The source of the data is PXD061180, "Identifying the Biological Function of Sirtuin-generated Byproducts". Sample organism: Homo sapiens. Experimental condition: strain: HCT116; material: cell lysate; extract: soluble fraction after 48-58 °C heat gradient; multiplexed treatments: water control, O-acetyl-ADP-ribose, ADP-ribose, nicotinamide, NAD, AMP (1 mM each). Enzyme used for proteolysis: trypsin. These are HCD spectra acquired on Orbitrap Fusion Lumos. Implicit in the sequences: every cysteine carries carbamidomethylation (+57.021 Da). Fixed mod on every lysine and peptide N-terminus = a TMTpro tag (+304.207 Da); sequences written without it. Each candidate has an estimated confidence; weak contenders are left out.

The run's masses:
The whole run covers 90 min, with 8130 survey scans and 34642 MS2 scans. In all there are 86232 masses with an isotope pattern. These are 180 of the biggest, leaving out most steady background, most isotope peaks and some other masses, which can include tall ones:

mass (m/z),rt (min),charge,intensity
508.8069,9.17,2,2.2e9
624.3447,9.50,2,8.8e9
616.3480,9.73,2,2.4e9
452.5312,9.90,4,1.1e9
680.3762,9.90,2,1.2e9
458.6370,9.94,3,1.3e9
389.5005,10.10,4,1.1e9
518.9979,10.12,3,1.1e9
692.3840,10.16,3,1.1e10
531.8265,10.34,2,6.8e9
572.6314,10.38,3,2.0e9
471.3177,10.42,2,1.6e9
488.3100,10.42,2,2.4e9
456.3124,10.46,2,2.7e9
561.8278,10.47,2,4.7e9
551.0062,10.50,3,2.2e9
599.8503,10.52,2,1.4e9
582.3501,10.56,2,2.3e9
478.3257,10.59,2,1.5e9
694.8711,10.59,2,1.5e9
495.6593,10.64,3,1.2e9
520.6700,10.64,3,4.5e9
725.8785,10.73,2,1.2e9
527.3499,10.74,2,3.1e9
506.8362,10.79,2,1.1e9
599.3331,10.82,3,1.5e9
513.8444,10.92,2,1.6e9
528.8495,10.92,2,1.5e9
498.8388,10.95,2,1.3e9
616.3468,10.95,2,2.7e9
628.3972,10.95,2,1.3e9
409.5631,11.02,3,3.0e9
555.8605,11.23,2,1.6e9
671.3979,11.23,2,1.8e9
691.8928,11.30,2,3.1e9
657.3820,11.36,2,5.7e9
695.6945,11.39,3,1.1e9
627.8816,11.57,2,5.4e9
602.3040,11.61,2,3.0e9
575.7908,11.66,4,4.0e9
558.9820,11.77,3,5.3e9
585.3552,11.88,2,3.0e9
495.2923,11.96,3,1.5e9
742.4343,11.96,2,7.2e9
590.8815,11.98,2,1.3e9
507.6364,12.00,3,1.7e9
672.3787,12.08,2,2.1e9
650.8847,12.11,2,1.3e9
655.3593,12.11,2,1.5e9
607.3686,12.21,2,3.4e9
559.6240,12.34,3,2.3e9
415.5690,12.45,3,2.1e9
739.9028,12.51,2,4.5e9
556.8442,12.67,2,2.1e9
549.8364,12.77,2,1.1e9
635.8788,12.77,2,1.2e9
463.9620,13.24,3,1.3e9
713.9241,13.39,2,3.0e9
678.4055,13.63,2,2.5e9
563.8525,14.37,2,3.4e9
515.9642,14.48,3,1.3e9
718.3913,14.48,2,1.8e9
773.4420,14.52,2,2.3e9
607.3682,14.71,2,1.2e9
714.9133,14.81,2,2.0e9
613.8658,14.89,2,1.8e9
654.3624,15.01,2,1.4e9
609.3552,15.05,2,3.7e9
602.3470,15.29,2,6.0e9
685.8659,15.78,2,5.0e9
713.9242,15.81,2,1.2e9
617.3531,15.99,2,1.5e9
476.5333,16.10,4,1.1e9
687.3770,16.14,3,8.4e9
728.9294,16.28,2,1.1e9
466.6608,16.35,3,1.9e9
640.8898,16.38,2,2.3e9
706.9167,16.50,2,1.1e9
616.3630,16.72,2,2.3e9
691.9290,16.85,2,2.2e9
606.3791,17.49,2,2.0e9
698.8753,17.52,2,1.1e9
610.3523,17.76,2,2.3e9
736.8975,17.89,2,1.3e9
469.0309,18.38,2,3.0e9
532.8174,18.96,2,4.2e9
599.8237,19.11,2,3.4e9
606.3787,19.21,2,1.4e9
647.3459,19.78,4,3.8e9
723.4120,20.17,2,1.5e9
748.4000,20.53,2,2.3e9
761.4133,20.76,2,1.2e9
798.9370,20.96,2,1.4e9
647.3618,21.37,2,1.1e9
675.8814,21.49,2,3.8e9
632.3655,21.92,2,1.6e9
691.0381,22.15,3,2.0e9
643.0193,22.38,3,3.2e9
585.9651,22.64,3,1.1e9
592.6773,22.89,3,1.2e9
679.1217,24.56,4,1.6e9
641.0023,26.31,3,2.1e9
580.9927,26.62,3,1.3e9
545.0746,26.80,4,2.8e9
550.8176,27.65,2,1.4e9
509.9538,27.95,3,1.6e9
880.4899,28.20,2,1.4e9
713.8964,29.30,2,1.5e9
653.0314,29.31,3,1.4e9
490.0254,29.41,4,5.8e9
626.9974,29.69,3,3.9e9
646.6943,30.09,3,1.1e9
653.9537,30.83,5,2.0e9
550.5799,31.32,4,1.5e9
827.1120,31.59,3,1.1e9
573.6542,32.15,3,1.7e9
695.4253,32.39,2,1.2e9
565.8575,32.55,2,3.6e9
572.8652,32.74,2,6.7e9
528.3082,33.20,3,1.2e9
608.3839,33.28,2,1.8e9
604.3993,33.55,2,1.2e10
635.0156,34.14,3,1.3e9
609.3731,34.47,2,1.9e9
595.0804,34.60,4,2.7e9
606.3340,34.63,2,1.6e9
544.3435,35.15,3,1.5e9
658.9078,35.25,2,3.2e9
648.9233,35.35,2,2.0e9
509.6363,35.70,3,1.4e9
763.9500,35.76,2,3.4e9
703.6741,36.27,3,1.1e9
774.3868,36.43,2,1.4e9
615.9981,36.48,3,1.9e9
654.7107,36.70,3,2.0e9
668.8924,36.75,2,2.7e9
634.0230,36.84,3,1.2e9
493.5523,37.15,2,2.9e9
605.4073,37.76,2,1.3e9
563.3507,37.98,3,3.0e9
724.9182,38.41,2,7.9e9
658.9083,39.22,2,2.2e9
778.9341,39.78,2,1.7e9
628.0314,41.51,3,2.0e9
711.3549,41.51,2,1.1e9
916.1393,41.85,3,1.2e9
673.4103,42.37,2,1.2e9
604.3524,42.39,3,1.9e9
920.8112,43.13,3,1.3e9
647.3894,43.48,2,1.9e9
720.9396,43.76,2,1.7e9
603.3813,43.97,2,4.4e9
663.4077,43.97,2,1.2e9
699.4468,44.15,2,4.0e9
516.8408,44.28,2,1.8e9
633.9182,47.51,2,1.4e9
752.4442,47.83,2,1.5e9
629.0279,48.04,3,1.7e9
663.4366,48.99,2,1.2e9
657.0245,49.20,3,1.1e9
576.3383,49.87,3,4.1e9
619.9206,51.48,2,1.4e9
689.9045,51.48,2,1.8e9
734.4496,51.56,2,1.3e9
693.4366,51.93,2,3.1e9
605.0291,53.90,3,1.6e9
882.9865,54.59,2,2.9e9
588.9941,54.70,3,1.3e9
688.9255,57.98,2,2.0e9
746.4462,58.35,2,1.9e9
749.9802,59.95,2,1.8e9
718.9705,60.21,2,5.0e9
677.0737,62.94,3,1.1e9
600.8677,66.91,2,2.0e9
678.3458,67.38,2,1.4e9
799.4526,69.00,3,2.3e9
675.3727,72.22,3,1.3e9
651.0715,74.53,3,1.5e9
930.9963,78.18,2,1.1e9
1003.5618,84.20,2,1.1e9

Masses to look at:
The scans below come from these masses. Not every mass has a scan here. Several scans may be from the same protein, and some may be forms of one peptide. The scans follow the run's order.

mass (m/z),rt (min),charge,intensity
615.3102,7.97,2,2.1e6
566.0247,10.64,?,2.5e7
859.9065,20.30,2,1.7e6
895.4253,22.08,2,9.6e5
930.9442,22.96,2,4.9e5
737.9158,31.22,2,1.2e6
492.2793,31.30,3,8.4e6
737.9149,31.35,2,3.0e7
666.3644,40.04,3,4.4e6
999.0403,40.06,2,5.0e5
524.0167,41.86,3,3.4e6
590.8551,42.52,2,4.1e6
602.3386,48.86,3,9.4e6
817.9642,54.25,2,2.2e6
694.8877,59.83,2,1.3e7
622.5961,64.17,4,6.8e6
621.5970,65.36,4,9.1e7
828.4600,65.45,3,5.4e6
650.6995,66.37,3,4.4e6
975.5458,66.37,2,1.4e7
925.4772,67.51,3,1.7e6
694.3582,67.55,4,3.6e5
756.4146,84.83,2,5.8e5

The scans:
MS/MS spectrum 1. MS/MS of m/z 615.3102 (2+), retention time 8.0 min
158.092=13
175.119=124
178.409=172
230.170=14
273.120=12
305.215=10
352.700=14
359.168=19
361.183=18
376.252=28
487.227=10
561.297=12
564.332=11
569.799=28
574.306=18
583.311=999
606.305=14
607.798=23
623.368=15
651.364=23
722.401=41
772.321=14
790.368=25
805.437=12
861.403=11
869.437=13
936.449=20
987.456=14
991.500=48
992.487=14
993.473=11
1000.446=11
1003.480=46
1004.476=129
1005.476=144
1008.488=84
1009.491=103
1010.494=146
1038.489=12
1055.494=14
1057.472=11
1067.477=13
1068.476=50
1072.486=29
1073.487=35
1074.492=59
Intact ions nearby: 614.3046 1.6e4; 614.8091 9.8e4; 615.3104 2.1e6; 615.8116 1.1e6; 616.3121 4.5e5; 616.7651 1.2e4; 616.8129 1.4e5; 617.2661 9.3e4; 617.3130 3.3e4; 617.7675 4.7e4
Sequences that fit:
- ASTSAM(+15.99)ADR, probability 85%
Labelled peaks:
y1: 175.12
y3: 361.18
b1: 376.25
b3: 564.33
b4: 651.36
b5: 722.40
b6: 869.44
b8: 1055.49
y1-17: 158.09
y2-17: 273.12
y8-64: 790.37
b6-64: 805.44
b8-64: 991.50
a4: 623.37
prec-64^2: 583.31
prec-18^2: 606.31
tag ion: 305.22

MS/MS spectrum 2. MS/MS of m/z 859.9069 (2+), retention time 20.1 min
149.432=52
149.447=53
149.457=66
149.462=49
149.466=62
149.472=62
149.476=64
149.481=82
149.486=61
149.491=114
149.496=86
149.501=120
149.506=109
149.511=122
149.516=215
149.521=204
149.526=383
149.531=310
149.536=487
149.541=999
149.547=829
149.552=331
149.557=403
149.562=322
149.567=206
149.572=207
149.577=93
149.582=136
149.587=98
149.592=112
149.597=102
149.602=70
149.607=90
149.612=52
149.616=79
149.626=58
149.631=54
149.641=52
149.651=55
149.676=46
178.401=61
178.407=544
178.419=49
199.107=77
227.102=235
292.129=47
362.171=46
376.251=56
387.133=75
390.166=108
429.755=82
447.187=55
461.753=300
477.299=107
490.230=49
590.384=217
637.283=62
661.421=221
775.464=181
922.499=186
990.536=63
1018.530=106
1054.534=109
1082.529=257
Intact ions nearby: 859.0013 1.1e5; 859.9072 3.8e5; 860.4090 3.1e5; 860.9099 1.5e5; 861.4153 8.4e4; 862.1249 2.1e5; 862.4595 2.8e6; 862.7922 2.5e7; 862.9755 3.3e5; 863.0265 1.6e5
Sequences that fit:
- ATIANM(+15.99)CPEYGAT, probability 85%
Labelled peaks:
y6: 637.28
b1: 376.25
b2: 477.30
b3: 590.38
b4: 661.42
b5: 775.46
b6: 922.50
b7: 1082.53
b7-64: 1018.53
a7: 1054.53

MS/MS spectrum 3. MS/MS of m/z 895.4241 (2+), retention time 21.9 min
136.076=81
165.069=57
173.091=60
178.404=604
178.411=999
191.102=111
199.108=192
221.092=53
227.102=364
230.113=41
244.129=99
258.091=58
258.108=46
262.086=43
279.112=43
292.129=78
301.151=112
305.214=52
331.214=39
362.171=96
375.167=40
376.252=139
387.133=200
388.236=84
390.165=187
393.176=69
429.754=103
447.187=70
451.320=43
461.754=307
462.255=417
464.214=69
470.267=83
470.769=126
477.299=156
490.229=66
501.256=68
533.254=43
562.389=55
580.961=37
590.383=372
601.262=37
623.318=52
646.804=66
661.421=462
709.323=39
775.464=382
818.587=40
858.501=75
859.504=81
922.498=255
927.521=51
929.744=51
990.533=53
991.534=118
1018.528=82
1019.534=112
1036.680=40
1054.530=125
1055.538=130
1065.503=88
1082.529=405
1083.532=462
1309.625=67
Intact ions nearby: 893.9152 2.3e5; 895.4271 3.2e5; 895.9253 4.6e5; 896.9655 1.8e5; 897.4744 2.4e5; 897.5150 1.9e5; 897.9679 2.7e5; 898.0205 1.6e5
Relative to scan 2, the neutral mass is about 71.03 Da heavier. Recurring here: that scan's b1, b2, b3, b4, b5, b6 and b7.
Sequences that fit:
- ATIANM(+15.99)CPEYGATA, probability 99%
Labelled peaks:
y2: 191.10
b1: 376.25
b2: 477.30
b3: 590.38
b4: 661.42
b5: 775.46
b6: 922.50
b7: 1082.53
y2-18: 173.09
y3-18: 244.13
y4-18: 301.15
y5-18: 464.21
b6-64: 858.50
b7-64: 1018.53
b7-17: 1065.50
a3: 562.39
a7: 1054.53
GAT internal: 230.11
YGA internal: 292.13
CPE internal: 387.13
PEY internal: 390.17
YGAT internal: 393.18
PEYG internal: 447.19
Imm-Y: 136.08
tag ion: 305.21
b6-64 iso1: 859.50
a7 iso1: 1055.54
b7 iso1: 1083.53

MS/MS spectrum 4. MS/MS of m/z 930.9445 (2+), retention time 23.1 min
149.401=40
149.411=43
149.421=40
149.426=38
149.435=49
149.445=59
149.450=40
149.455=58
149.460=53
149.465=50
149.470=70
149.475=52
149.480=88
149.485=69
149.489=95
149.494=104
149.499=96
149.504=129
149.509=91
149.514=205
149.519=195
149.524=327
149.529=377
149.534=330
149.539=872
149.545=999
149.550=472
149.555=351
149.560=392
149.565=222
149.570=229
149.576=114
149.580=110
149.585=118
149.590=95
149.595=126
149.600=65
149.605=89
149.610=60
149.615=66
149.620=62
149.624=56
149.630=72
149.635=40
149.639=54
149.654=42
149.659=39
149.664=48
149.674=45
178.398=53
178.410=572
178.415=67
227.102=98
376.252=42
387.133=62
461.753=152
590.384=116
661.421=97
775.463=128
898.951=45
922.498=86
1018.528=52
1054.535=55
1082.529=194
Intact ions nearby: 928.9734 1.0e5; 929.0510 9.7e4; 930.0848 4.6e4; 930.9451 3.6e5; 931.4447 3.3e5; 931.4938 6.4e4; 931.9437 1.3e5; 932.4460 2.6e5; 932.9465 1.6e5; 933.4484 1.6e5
Compared with scan 3, this peptide measures about 71.04 Da heavier. The peaks in common include that scan's b1, b3, b4, b5, b6 and b7.
Sequences that fit:
- ATIANM(+15.99)CPEYGATAA, probability 70%
Labelled peaks:
b1: 376.25
b3: 590.38
b4: 661.42
b5: 775.46
b6: 922.50
b7: 1082.53
b7-64: 1018.53
a7: 1054.54

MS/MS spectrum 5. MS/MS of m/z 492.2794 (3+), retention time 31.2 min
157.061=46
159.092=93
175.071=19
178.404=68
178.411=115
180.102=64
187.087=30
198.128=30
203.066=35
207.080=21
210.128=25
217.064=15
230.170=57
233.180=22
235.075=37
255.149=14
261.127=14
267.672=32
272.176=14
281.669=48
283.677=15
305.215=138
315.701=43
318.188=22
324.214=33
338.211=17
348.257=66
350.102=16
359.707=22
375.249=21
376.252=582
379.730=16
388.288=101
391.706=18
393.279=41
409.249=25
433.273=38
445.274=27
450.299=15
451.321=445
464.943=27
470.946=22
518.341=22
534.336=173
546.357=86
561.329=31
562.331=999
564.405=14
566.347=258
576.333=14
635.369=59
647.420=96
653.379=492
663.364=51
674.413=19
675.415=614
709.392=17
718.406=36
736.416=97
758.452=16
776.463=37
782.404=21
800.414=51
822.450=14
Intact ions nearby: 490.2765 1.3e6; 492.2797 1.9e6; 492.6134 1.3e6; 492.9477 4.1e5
Sequences that fit:
- AWLM(+15.99)SDK, probability 99%
Labelled peaks:
y1: 451.32
y2: 566.35
y2^2: 283.68
y3: 653.38
y4: 800.41
b1: 376.25
b2: 562.33
b3: 675.42
b4: 822.45
y3-18: 635.37
y3-18^2: 318.19
y4-64: 736.42
y4-18: 782.40
y4-18^2: 391.71
b4-64: 758.45
a1: 348.26
a2: 534.34
a3: 647.42
prec-64^3: 470.95
SD-28 internal: 175.07
SD internal: 203.07
M(+15.99)S-28 internal: 207.08
M(+15.99)S-18 internal: 217.06
M(+15.99)S internal: 235.08
LM(+15.99) internal: 261.13
M(+15.99)SD internal: 350.10
Imm-W: 159.09
tag ion: 305.22

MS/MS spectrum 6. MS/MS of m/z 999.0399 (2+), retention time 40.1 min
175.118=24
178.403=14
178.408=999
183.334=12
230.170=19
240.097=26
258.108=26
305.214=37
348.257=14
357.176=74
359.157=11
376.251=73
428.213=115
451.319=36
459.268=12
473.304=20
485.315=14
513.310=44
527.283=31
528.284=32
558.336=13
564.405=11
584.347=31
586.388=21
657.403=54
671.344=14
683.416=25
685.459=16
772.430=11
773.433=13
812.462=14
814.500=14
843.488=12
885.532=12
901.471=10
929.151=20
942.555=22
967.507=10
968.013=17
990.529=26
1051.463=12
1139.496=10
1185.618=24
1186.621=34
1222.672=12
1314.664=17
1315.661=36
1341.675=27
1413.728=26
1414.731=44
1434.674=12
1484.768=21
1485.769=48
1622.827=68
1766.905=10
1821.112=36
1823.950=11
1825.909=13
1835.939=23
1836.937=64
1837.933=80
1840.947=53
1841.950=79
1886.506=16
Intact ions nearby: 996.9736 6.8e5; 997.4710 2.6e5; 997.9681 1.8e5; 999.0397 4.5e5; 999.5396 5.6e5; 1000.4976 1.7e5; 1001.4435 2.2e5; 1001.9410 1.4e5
Sequences that fit:
- AHAVEGQVEDVVGNLR, probability 99%
Labelled peaks:
y1: 175.12
y4: 459.27
y5: 558.34
y6: 657.40
y7: 772.43
y8: 901.47
y11: 1185.62
y12: 1314.66
y13: 1413.73
y14: 1484.77
b1: 376.25
b2: 513.31
b3: 584.35
b4: 683.42
b5: 812.46
a1: 348.26
a2: 485.32
prec-17^2: 990.53
tag ion: 305.21
y11 iso1: 1186.62
y13 iso1: 1414.73

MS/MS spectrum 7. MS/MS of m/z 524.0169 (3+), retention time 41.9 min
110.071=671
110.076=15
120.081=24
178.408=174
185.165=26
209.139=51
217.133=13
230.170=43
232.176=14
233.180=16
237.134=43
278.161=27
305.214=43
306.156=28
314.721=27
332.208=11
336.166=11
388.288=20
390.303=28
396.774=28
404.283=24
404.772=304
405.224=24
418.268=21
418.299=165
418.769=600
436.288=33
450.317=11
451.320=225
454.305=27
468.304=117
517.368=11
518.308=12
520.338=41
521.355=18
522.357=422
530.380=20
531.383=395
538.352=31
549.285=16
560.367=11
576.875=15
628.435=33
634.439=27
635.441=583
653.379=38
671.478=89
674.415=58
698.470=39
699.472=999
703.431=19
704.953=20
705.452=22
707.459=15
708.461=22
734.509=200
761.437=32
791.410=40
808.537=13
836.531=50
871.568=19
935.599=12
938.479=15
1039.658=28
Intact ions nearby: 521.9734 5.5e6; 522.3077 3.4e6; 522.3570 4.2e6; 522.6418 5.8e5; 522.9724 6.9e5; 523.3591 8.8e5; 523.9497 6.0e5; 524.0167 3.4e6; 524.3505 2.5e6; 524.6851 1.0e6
Sequences that fit:
- IIPAHVIAK, probability 99%
Labelled peaks:
y1: 451.32
y2: 522.36
y3: 635.44
y4: 734.51
y5: 871.57
y5^2: 436.29
y7: 1039.66
y7^2: 520.34
y8^2: 576.88
b1: 418.30
b2: 531.38
b3: 628.44
b4: 699.47
b5: 836.53
b5^2: 418.77
b6: 935.60
b6^2: 468.30
b8^2: 560.37
a1: 390.30
a4: 671.48
a5: 808.54
HV-28 internal: 209.14
HV internal: 237.13
PAH internal: 306.16
PAHV internal: 405.22
PAHVI internal: 518.31
Imm-H: 110.07
tag ion: 305.21

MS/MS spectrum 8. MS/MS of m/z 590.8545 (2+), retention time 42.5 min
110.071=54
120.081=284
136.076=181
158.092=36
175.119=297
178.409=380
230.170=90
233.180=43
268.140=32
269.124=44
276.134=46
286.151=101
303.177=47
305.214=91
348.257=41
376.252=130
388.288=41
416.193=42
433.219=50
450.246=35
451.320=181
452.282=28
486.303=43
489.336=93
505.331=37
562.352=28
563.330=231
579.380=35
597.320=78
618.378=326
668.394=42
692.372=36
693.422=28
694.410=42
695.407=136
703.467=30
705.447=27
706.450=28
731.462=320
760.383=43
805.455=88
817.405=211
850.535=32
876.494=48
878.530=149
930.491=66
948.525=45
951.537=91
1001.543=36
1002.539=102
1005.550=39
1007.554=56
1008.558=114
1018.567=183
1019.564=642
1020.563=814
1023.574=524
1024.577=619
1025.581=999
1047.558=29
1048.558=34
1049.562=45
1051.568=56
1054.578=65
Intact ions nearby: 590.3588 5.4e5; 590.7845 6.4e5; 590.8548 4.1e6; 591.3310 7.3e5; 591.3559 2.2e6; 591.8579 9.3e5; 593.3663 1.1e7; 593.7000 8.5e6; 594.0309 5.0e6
Sequences that fit:
- AIELFQR, probability 99%
Labelled peaks:
y1: 175.12
y2: 303.18
y3: 450.25
y4: 563.33
y5: 692.37
y6: 805.46
b1: 376.25
b2: 489.34
b3: 618.38
b4: 731.46
b5: 878.53
y1-17: 158.09
y2-17: 286.15
y3-17: 433.22
a1: 348.26
a4: 703.47
a5: 850.54
Imm-F: 120.08
tag ion: 305.21

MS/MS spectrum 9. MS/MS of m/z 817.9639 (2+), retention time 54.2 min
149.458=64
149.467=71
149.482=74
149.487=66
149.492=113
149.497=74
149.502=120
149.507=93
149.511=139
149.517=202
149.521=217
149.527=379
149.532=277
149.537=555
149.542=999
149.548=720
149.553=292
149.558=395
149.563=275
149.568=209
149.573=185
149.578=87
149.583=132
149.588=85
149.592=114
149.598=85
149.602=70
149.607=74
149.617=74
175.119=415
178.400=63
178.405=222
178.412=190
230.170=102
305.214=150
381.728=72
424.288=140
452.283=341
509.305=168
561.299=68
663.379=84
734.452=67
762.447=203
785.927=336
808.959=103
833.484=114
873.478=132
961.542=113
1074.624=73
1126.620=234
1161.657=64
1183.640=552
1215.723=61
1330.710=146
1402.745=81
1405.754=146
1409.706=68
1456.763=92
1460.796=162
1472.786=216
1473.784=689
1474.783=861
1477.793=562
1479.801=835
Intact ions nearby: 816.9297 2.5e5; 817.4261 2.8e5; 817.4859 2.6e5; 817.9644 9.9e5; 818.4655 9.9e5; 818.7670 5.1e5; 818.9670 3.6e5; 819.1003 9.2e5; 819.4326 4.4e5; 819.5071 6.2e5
Sequences that fit:
- FGPGVAQLSIADR, probability 99%
Labelled peaks:
y1: 175.12
y5: 561.30
y8: 873.48
y11: 1126.62
y12: 1183.64
b1: 452.28
b2: 509.31
b4: 663.38
b5: 762.45
b6: 833.48
b7: 961.54
b8: 1074.62
b9: 1161.66
b12: 1460.80
a1: 424.29
a5: 734.45
prec-18^2: 808.96
tag ion: 305.21

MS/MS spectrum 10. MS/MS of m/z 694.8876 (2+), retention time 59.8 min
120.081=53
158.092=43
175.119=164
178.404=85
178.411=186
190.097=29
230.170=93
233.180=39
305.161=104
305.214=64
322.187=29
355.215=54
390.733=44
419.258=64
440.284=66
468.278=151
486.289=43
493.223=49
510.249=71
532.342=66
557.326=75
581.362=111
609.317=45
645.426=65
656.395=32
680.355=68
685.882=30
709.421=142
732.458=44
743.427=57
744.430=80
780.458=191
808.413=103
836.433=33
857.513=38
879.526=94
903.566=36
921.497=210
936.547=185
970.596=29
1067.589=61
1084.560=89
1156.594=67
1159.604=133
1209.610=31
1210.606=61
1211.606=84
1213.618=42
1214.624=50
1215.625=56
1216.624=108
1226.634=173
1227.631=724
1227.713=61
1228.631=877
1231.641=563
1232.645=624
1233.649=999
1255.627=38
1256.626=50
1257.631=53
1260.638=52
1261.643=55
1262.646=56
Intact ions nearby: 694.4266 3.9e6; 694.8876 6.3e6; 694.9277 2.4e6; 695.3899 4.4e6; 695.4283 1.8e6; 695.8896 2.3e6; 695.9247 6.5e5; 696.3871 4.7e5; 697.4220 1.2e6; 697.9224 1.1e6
Sequences that fit:
- YLQAVGMFR, probability 99%
Labelled peaks:
y1: 175.12
y2: 322.19
y4: 510.25
y5: 609.32
y5^2: 305.16
y6: 680.36
y7: 808.41
y8: 921.50
b1: 468.28
b2: 581.36
b3: 709.42
b4: 780.46
b5: 879.53
b6: 936.55
b7: 1067.59
y1-17: 158.09
y4-17: 493.22
a1: 440.28
prec-18^2: 685.88
Imm-F: 120.08
tag ion: 305.21

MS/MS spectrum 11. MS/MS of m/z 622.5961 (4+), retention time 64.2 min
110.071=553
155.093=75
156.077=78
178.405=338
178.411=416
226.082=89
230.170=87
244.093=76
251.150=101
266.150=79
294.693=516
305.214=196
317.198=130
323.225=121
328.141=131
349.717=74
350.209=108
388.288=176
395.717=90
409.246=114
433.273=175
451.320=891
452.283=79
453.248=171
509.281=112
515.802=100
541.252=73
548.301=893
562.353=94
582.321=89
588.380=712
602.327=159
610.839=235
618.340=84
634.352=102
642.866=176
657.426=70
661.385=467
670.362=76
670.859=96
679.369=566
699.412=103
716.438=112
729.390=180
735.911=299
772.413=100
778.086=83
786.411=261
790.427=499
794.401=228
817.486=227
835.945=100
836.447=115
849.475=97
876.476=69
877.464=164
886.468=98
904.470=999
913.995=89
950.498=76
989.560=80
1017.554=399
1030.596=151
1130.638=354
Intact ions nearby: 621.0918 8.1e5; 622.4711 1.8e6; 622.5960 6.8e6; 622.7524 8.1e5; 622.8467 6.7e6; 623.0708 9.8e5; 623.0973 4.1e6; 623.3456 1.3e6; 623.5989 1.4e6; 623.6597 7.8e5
Sequences that fit:
- QDIENILHW(+3.99)NVTQHK, probability 90%
Labelled peaks:
y1: 451.32
y2: 588.38
y2^2: 294.69
y3: 716.44
y4: 817.49
y4^2: 409.25
y6: 1030.60
y6^2: 515.80
y7^2: 610.84
y8^2: 679.37
y8^3: 453.25
y9^2: 735.91
y11^2: 849.48
y12^2: 914.00
b1: 433.27
b2: 548.30
b3: 661.39
b4: 790.43
b5: 904.47
b6: 1017.55
b7: 1130.64
b8^2: 634.35
b9^2: 729.39
b10^2: 786.41
b11^2: 835.95
b12^2: 886.47
b13^2: 950.50
y3-17: 699.41
y3-17^2: 350.21
y7-17^2: 602.33
y8-18^2: 670.36
y8-17^2: 670.86
b4-18: 772.41
b12-18^2: 877.46
a5: 876.48
a6: 989.56
prec-17^4: 618.34
EN-18 internal: 226.08
EN internal: 244.09
LH internal: 251.15
HW(+3.99) internal: 328.14
HW(+3.99)NV internal: 541.25
Imm-H: 110.07
tag ion: 305.21
b11^2 iso1: 836.45

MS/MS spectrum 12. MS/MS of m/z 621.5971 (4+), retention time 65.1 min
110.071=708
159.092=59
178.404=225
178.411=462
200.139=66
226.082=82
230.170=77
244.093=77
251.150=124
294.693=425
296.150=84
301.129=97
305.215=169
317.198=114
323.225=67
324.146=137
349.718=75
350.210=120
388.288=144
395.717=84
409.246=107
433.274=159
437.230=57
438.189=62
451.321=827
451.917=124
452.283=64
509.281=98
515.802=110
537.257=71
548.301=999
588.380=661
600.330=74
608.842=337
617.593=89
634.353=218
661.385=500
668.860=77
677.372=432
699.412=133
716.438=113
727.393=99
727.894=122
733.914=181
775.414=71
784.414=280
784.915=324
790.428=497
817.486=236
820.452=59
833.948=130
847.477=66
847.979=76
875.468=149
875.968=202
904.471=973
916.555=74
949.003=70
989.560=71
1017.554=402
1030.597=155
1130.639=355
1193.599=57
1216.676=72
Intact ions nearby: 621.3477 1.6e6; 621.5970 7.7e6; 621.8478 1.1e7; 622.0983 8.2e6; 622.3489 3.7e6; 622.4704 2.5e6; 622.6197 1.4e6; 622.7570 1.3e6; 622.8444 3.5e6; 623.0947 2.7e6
Relative to scan 11, this peptide measures about 4.00 Da lighter. Recurring here: scan 11's y1, y2, y2^2, y3, y4, y4^2, y6 and y6^2. Shifted by that mass, divided by the ion's charge: scan 11's b9^2 to 727.39, b10^2 to 784.41, b11^2 to 833.95, y7^2 to 608.84, y8^2 to 677.37.
Sequences that fit:
- QDIENILHWNVTQHK, probability 99%
Labelled peaks:
y1: 451.32
y2: 588.38
y2^2: 294.69
y3: 716.44
y4: 817.49
y4^2: 409.25
y5: 916.56
y6: 1030.60
y6^2: 515.80
y7: 1216.68
y7^2: 608.84
y8^2: 677.37
y8^3: 451.92
y9^2: 733.91
y11^2: 847.48
b1: 433.27
b2: 548.30
b3: 661.39
b4: 790.43
b5: 904.47
b6: 1017.55
b7: 1130.64
b8^2: 634.35
b9^2: 727.39
b10^2: 784.41
b11^2: 833.95
y3-17: 699.41
y3-17^2: 350.21
y7-17^2: 600.33
y8-17^2: 668.86
b10-18^2: 775.41
b12-18^2: 875.47
a6: 989.56
EN-18 internal: 226.08
EN internal: 244.09
LH internal: 251.15
HW-28 internal: 296.15
WN internal: 301.13
HW internal: 324.15
LHW internal: 437.23
HWN internal: 438.19
HWNV internal: 537.26
Imm-H: 110.07
Imm-W: 159.09
tag ion: 305.22
b9^2 iso1: 727.89
b10^2 iso1: 784.92
y11^2 iso1: 847.98
b12-18^2 iso1: 875.97

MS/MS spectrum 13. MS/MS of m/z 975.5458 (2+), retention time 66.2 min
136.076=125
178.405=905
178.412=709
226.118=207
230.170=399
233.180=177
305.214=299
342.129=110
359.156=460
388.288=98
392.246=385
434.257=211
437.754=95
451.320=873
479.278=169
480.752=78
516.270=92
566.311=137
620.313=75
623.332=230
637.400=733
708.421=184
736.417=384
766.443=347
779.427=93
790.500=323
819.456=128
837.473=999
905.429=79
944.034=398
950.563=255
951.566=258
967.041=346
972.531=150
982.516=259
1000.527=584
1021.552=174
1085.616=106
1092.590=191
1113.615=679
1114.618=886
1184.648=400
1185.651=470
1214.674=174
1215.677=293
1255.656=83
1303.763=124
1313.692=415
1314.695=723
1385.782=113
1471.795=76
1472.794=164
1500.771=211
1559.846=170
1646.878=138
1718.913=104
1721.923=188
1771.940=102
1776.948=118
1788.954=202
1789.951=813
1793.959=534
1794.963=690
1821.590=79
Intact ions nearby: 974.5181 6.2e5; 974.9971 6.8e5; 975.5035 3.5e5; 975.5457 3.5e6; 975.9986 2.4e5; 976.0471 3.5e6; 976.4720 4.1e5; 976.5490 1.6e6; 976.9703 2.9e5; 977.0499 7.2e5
Sequences that fit:
- SSSGLTYIAEWK, probability 99%
Labelled peaks:
y1: 451.32
y2: 637.40
y3: 766.44
y5: 950.56
y7: 1214.67
b1: 392.25
b2: 479.28
b3: 566.31
b4: 623.33
b5: 736.42
b7: 1000.53
b8: 1113.62
b9: 1184.65
b10: 1313.69
b6-18: 819.46
b7-18: 982.52
a5: 708.42
a7: 972.53
a8: 1085.62
prec-17^2: 967.04
Imm-Y: 136.08
tag ion: 305.21
y5 iso1: 951.57
b8 iso1: 1114.62
b9 iso1: 1185.65

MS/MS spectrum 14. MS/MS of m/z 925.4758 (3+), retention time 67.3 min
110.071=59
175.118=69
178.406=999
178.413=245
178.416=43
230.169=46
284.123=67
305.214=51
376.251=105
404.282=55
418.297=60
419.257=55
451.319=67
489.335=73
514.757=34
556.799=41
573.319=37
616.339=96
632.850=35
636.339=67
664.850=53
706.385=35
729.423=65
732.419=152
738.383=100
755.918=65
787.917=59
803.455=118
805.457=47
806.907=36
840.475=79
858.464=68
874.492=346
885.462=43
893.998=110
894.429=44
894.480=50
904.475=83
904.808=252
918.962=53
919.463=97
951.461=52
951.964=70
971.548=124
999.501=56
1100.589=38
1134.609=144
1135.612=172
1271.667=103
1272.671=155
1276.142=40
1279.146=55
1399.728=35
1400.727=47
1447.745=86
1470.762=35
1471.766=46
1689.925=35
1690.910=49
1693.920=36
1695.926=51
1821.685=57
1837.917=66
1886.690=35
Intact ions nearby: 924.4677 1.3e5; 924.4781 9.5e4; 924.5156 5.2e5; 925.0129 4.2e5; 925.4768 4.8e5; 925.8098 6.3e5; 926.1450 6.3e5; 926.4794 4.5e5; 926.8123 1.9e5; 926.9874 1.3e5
Sequences that fit:
- ALGADAAPEGM(+15.99)AQHYLELGAEIAR, probability 99%
Labelled peaks:
y1: 175.12
y6: 616.34
y7: 729.42
y8: 858.46
y10: 1134.61
y11: 1271.67
y11^2: 636.34
y12: 1399.73
y13: 1470.76
b1: 376.25
b2: 489.34
b5: 732.42
b6: 803.46
b7: 874.49
b8: 971.55
b9: 1100.59
prec-18^3: 919.46
PEG internal: 284.12
Imm-H: 110.07
tag ion: 305.21
y10 iso1: 1135.61
y11 iso1: 1272.67
y12 iso1: 1400.73
y13 iso1: 1471.77

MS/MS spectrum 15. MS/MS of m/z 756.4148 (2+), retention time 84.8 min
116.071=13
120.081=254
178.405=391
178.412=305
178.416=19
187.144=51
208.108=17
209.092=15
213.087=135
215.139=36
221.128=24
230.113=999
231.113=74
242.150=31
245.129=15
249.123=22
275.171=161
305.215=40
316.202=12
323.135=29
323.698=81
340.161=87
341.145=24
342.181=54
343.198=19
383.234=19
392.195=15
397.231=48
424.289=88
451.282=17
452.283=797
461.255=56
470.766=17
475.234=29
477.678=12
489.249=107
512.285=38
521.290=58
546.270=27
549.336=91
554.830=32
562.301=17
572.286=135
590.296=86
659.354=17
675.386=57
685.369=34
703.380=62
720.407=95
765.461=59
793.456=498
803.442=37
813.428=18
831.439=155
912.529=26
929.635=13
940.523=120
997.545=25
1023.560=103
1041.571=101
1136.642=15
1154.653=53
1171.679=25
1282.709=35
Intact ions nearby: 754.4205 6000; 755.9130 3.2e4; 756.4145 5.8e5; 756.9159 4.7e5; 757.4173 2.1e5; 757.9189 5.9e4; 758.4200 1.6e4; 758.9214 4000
Sequences that fit:
- FPPFFTLQPN, probability 99%
Labelled peaks:
y2: 230.11
b1: 452.28
b2: 549.34
b4: 793.46
b5: 940.52
b6: 1041.57
b7: 1154.65
b8: 1282.71
y2-17: 213.09
y3-18: 340.16
y3-17: 341.15
b6-18: 1023.56
b7-18: 1136.64
a1: 424.29
a4: 765.46
a5: 912.53
TL-28 internal: 187.14
TL internal: 215.14
FT-28 internal: 221.13
FT-18 internal: 231.11
LQ internal: 242.15
PF internal: 245.13
FT internal: 249.12
PPF internal: 342.18
TLQ internal: 343.20
PFF internal: 392.20
PPFF internal: 489.25
PPFFT internal: 590.30
PPFFTL internal: 703.38
Imm-F: 120.08
tag ion: 305.22

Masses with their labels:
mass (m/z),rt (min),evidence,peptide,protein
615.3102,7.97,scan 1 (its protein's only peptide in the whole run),ASTSAM(+15.99)ADR,CTSZ (rests on one peptide)
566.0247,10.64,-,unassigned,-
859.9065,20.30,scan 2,ATIANM(+15.99)CPEYGAT,ACO1
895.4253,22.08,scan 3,ATIANM(+15.99)CPEYGATA,ACO1
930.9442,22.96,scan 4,ATIANM(+15.99)CPEYGATAA (uncertain),"ACO1, if the peptide is right"
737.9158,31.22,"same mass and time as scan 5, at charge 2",AWLM(+15.99)SDK,MAN1A1 (or a close relative)
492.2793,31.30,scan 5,AWLM(+15.99)SDK,MAN1A1 (or a close relative)
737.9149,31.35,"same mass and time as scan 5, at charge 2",AWLM(+15.99)SDK,MAN1A1 (or a close relative)
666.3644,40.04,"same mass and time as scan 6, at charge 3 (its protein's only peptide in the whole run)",AHAVEGQVEDVVGNLR,LAMB3 (rests on one peptide)
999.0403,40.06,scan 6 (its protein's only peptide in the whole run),AHAVEGQVEDVVGNLR,LAMB3 (rests on one peptide)
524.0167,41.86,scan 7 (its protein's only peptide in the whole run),IIPAHVIAK,SH3YL1 (rests on one peptide)
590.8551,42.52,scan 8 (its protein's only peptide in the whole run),AIELFQR,IFIT3 (rests on one peptide)
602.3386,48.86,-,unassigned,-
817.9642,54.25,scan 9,FGPGVAQLSIADR,ACO1
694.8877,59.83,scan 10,YLQAVGMFR,ACO1
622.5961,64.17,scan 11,QDIENILHW(+3.99)NVTQHK,ACO1
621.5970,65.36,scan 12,QDIENILHWNVTQHK,ACO1
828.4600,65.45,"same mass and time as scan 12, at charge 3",QDIENILHWNVTQHK,ACO1
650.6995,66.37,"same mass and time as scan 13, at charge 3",SSSGLTYIAEWK,MAN1A1
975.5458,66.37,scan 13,SSSGLTYIAEWK,MAN1A1
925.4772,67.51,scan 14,ALGADAAPEGM(+15.99)AQHYLELGAEIAR,MAN1A1
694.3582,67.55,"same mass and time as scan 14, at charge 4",ALGADAAPEGM(+15.99)AQHYLELGAEIAR,MAN1A1
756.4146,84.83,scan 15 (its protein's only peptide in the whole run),FPPFFTLQPN,VPS25 (rests on one peptide)

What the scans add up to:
- Scans 2, 3, 9, 10, 11 and 12: 5 peptides of Cytoplasmic aconitate hydratase (ACO1, P21399). These scans cover residues 58-72, 281-307 and 336-344 of its 889 residues. Scan 4 may belong here too.
- Scans 5, 13 and 14: 3 peptides of Mannosyl-oligosaccharide 1,2-alpha-mannosidase IA (MAN1A1, P33908). These scans cover residues 422-428, 452-463 and 483-506 of its 653 residues. 1 of the peptides could also come from a close relative.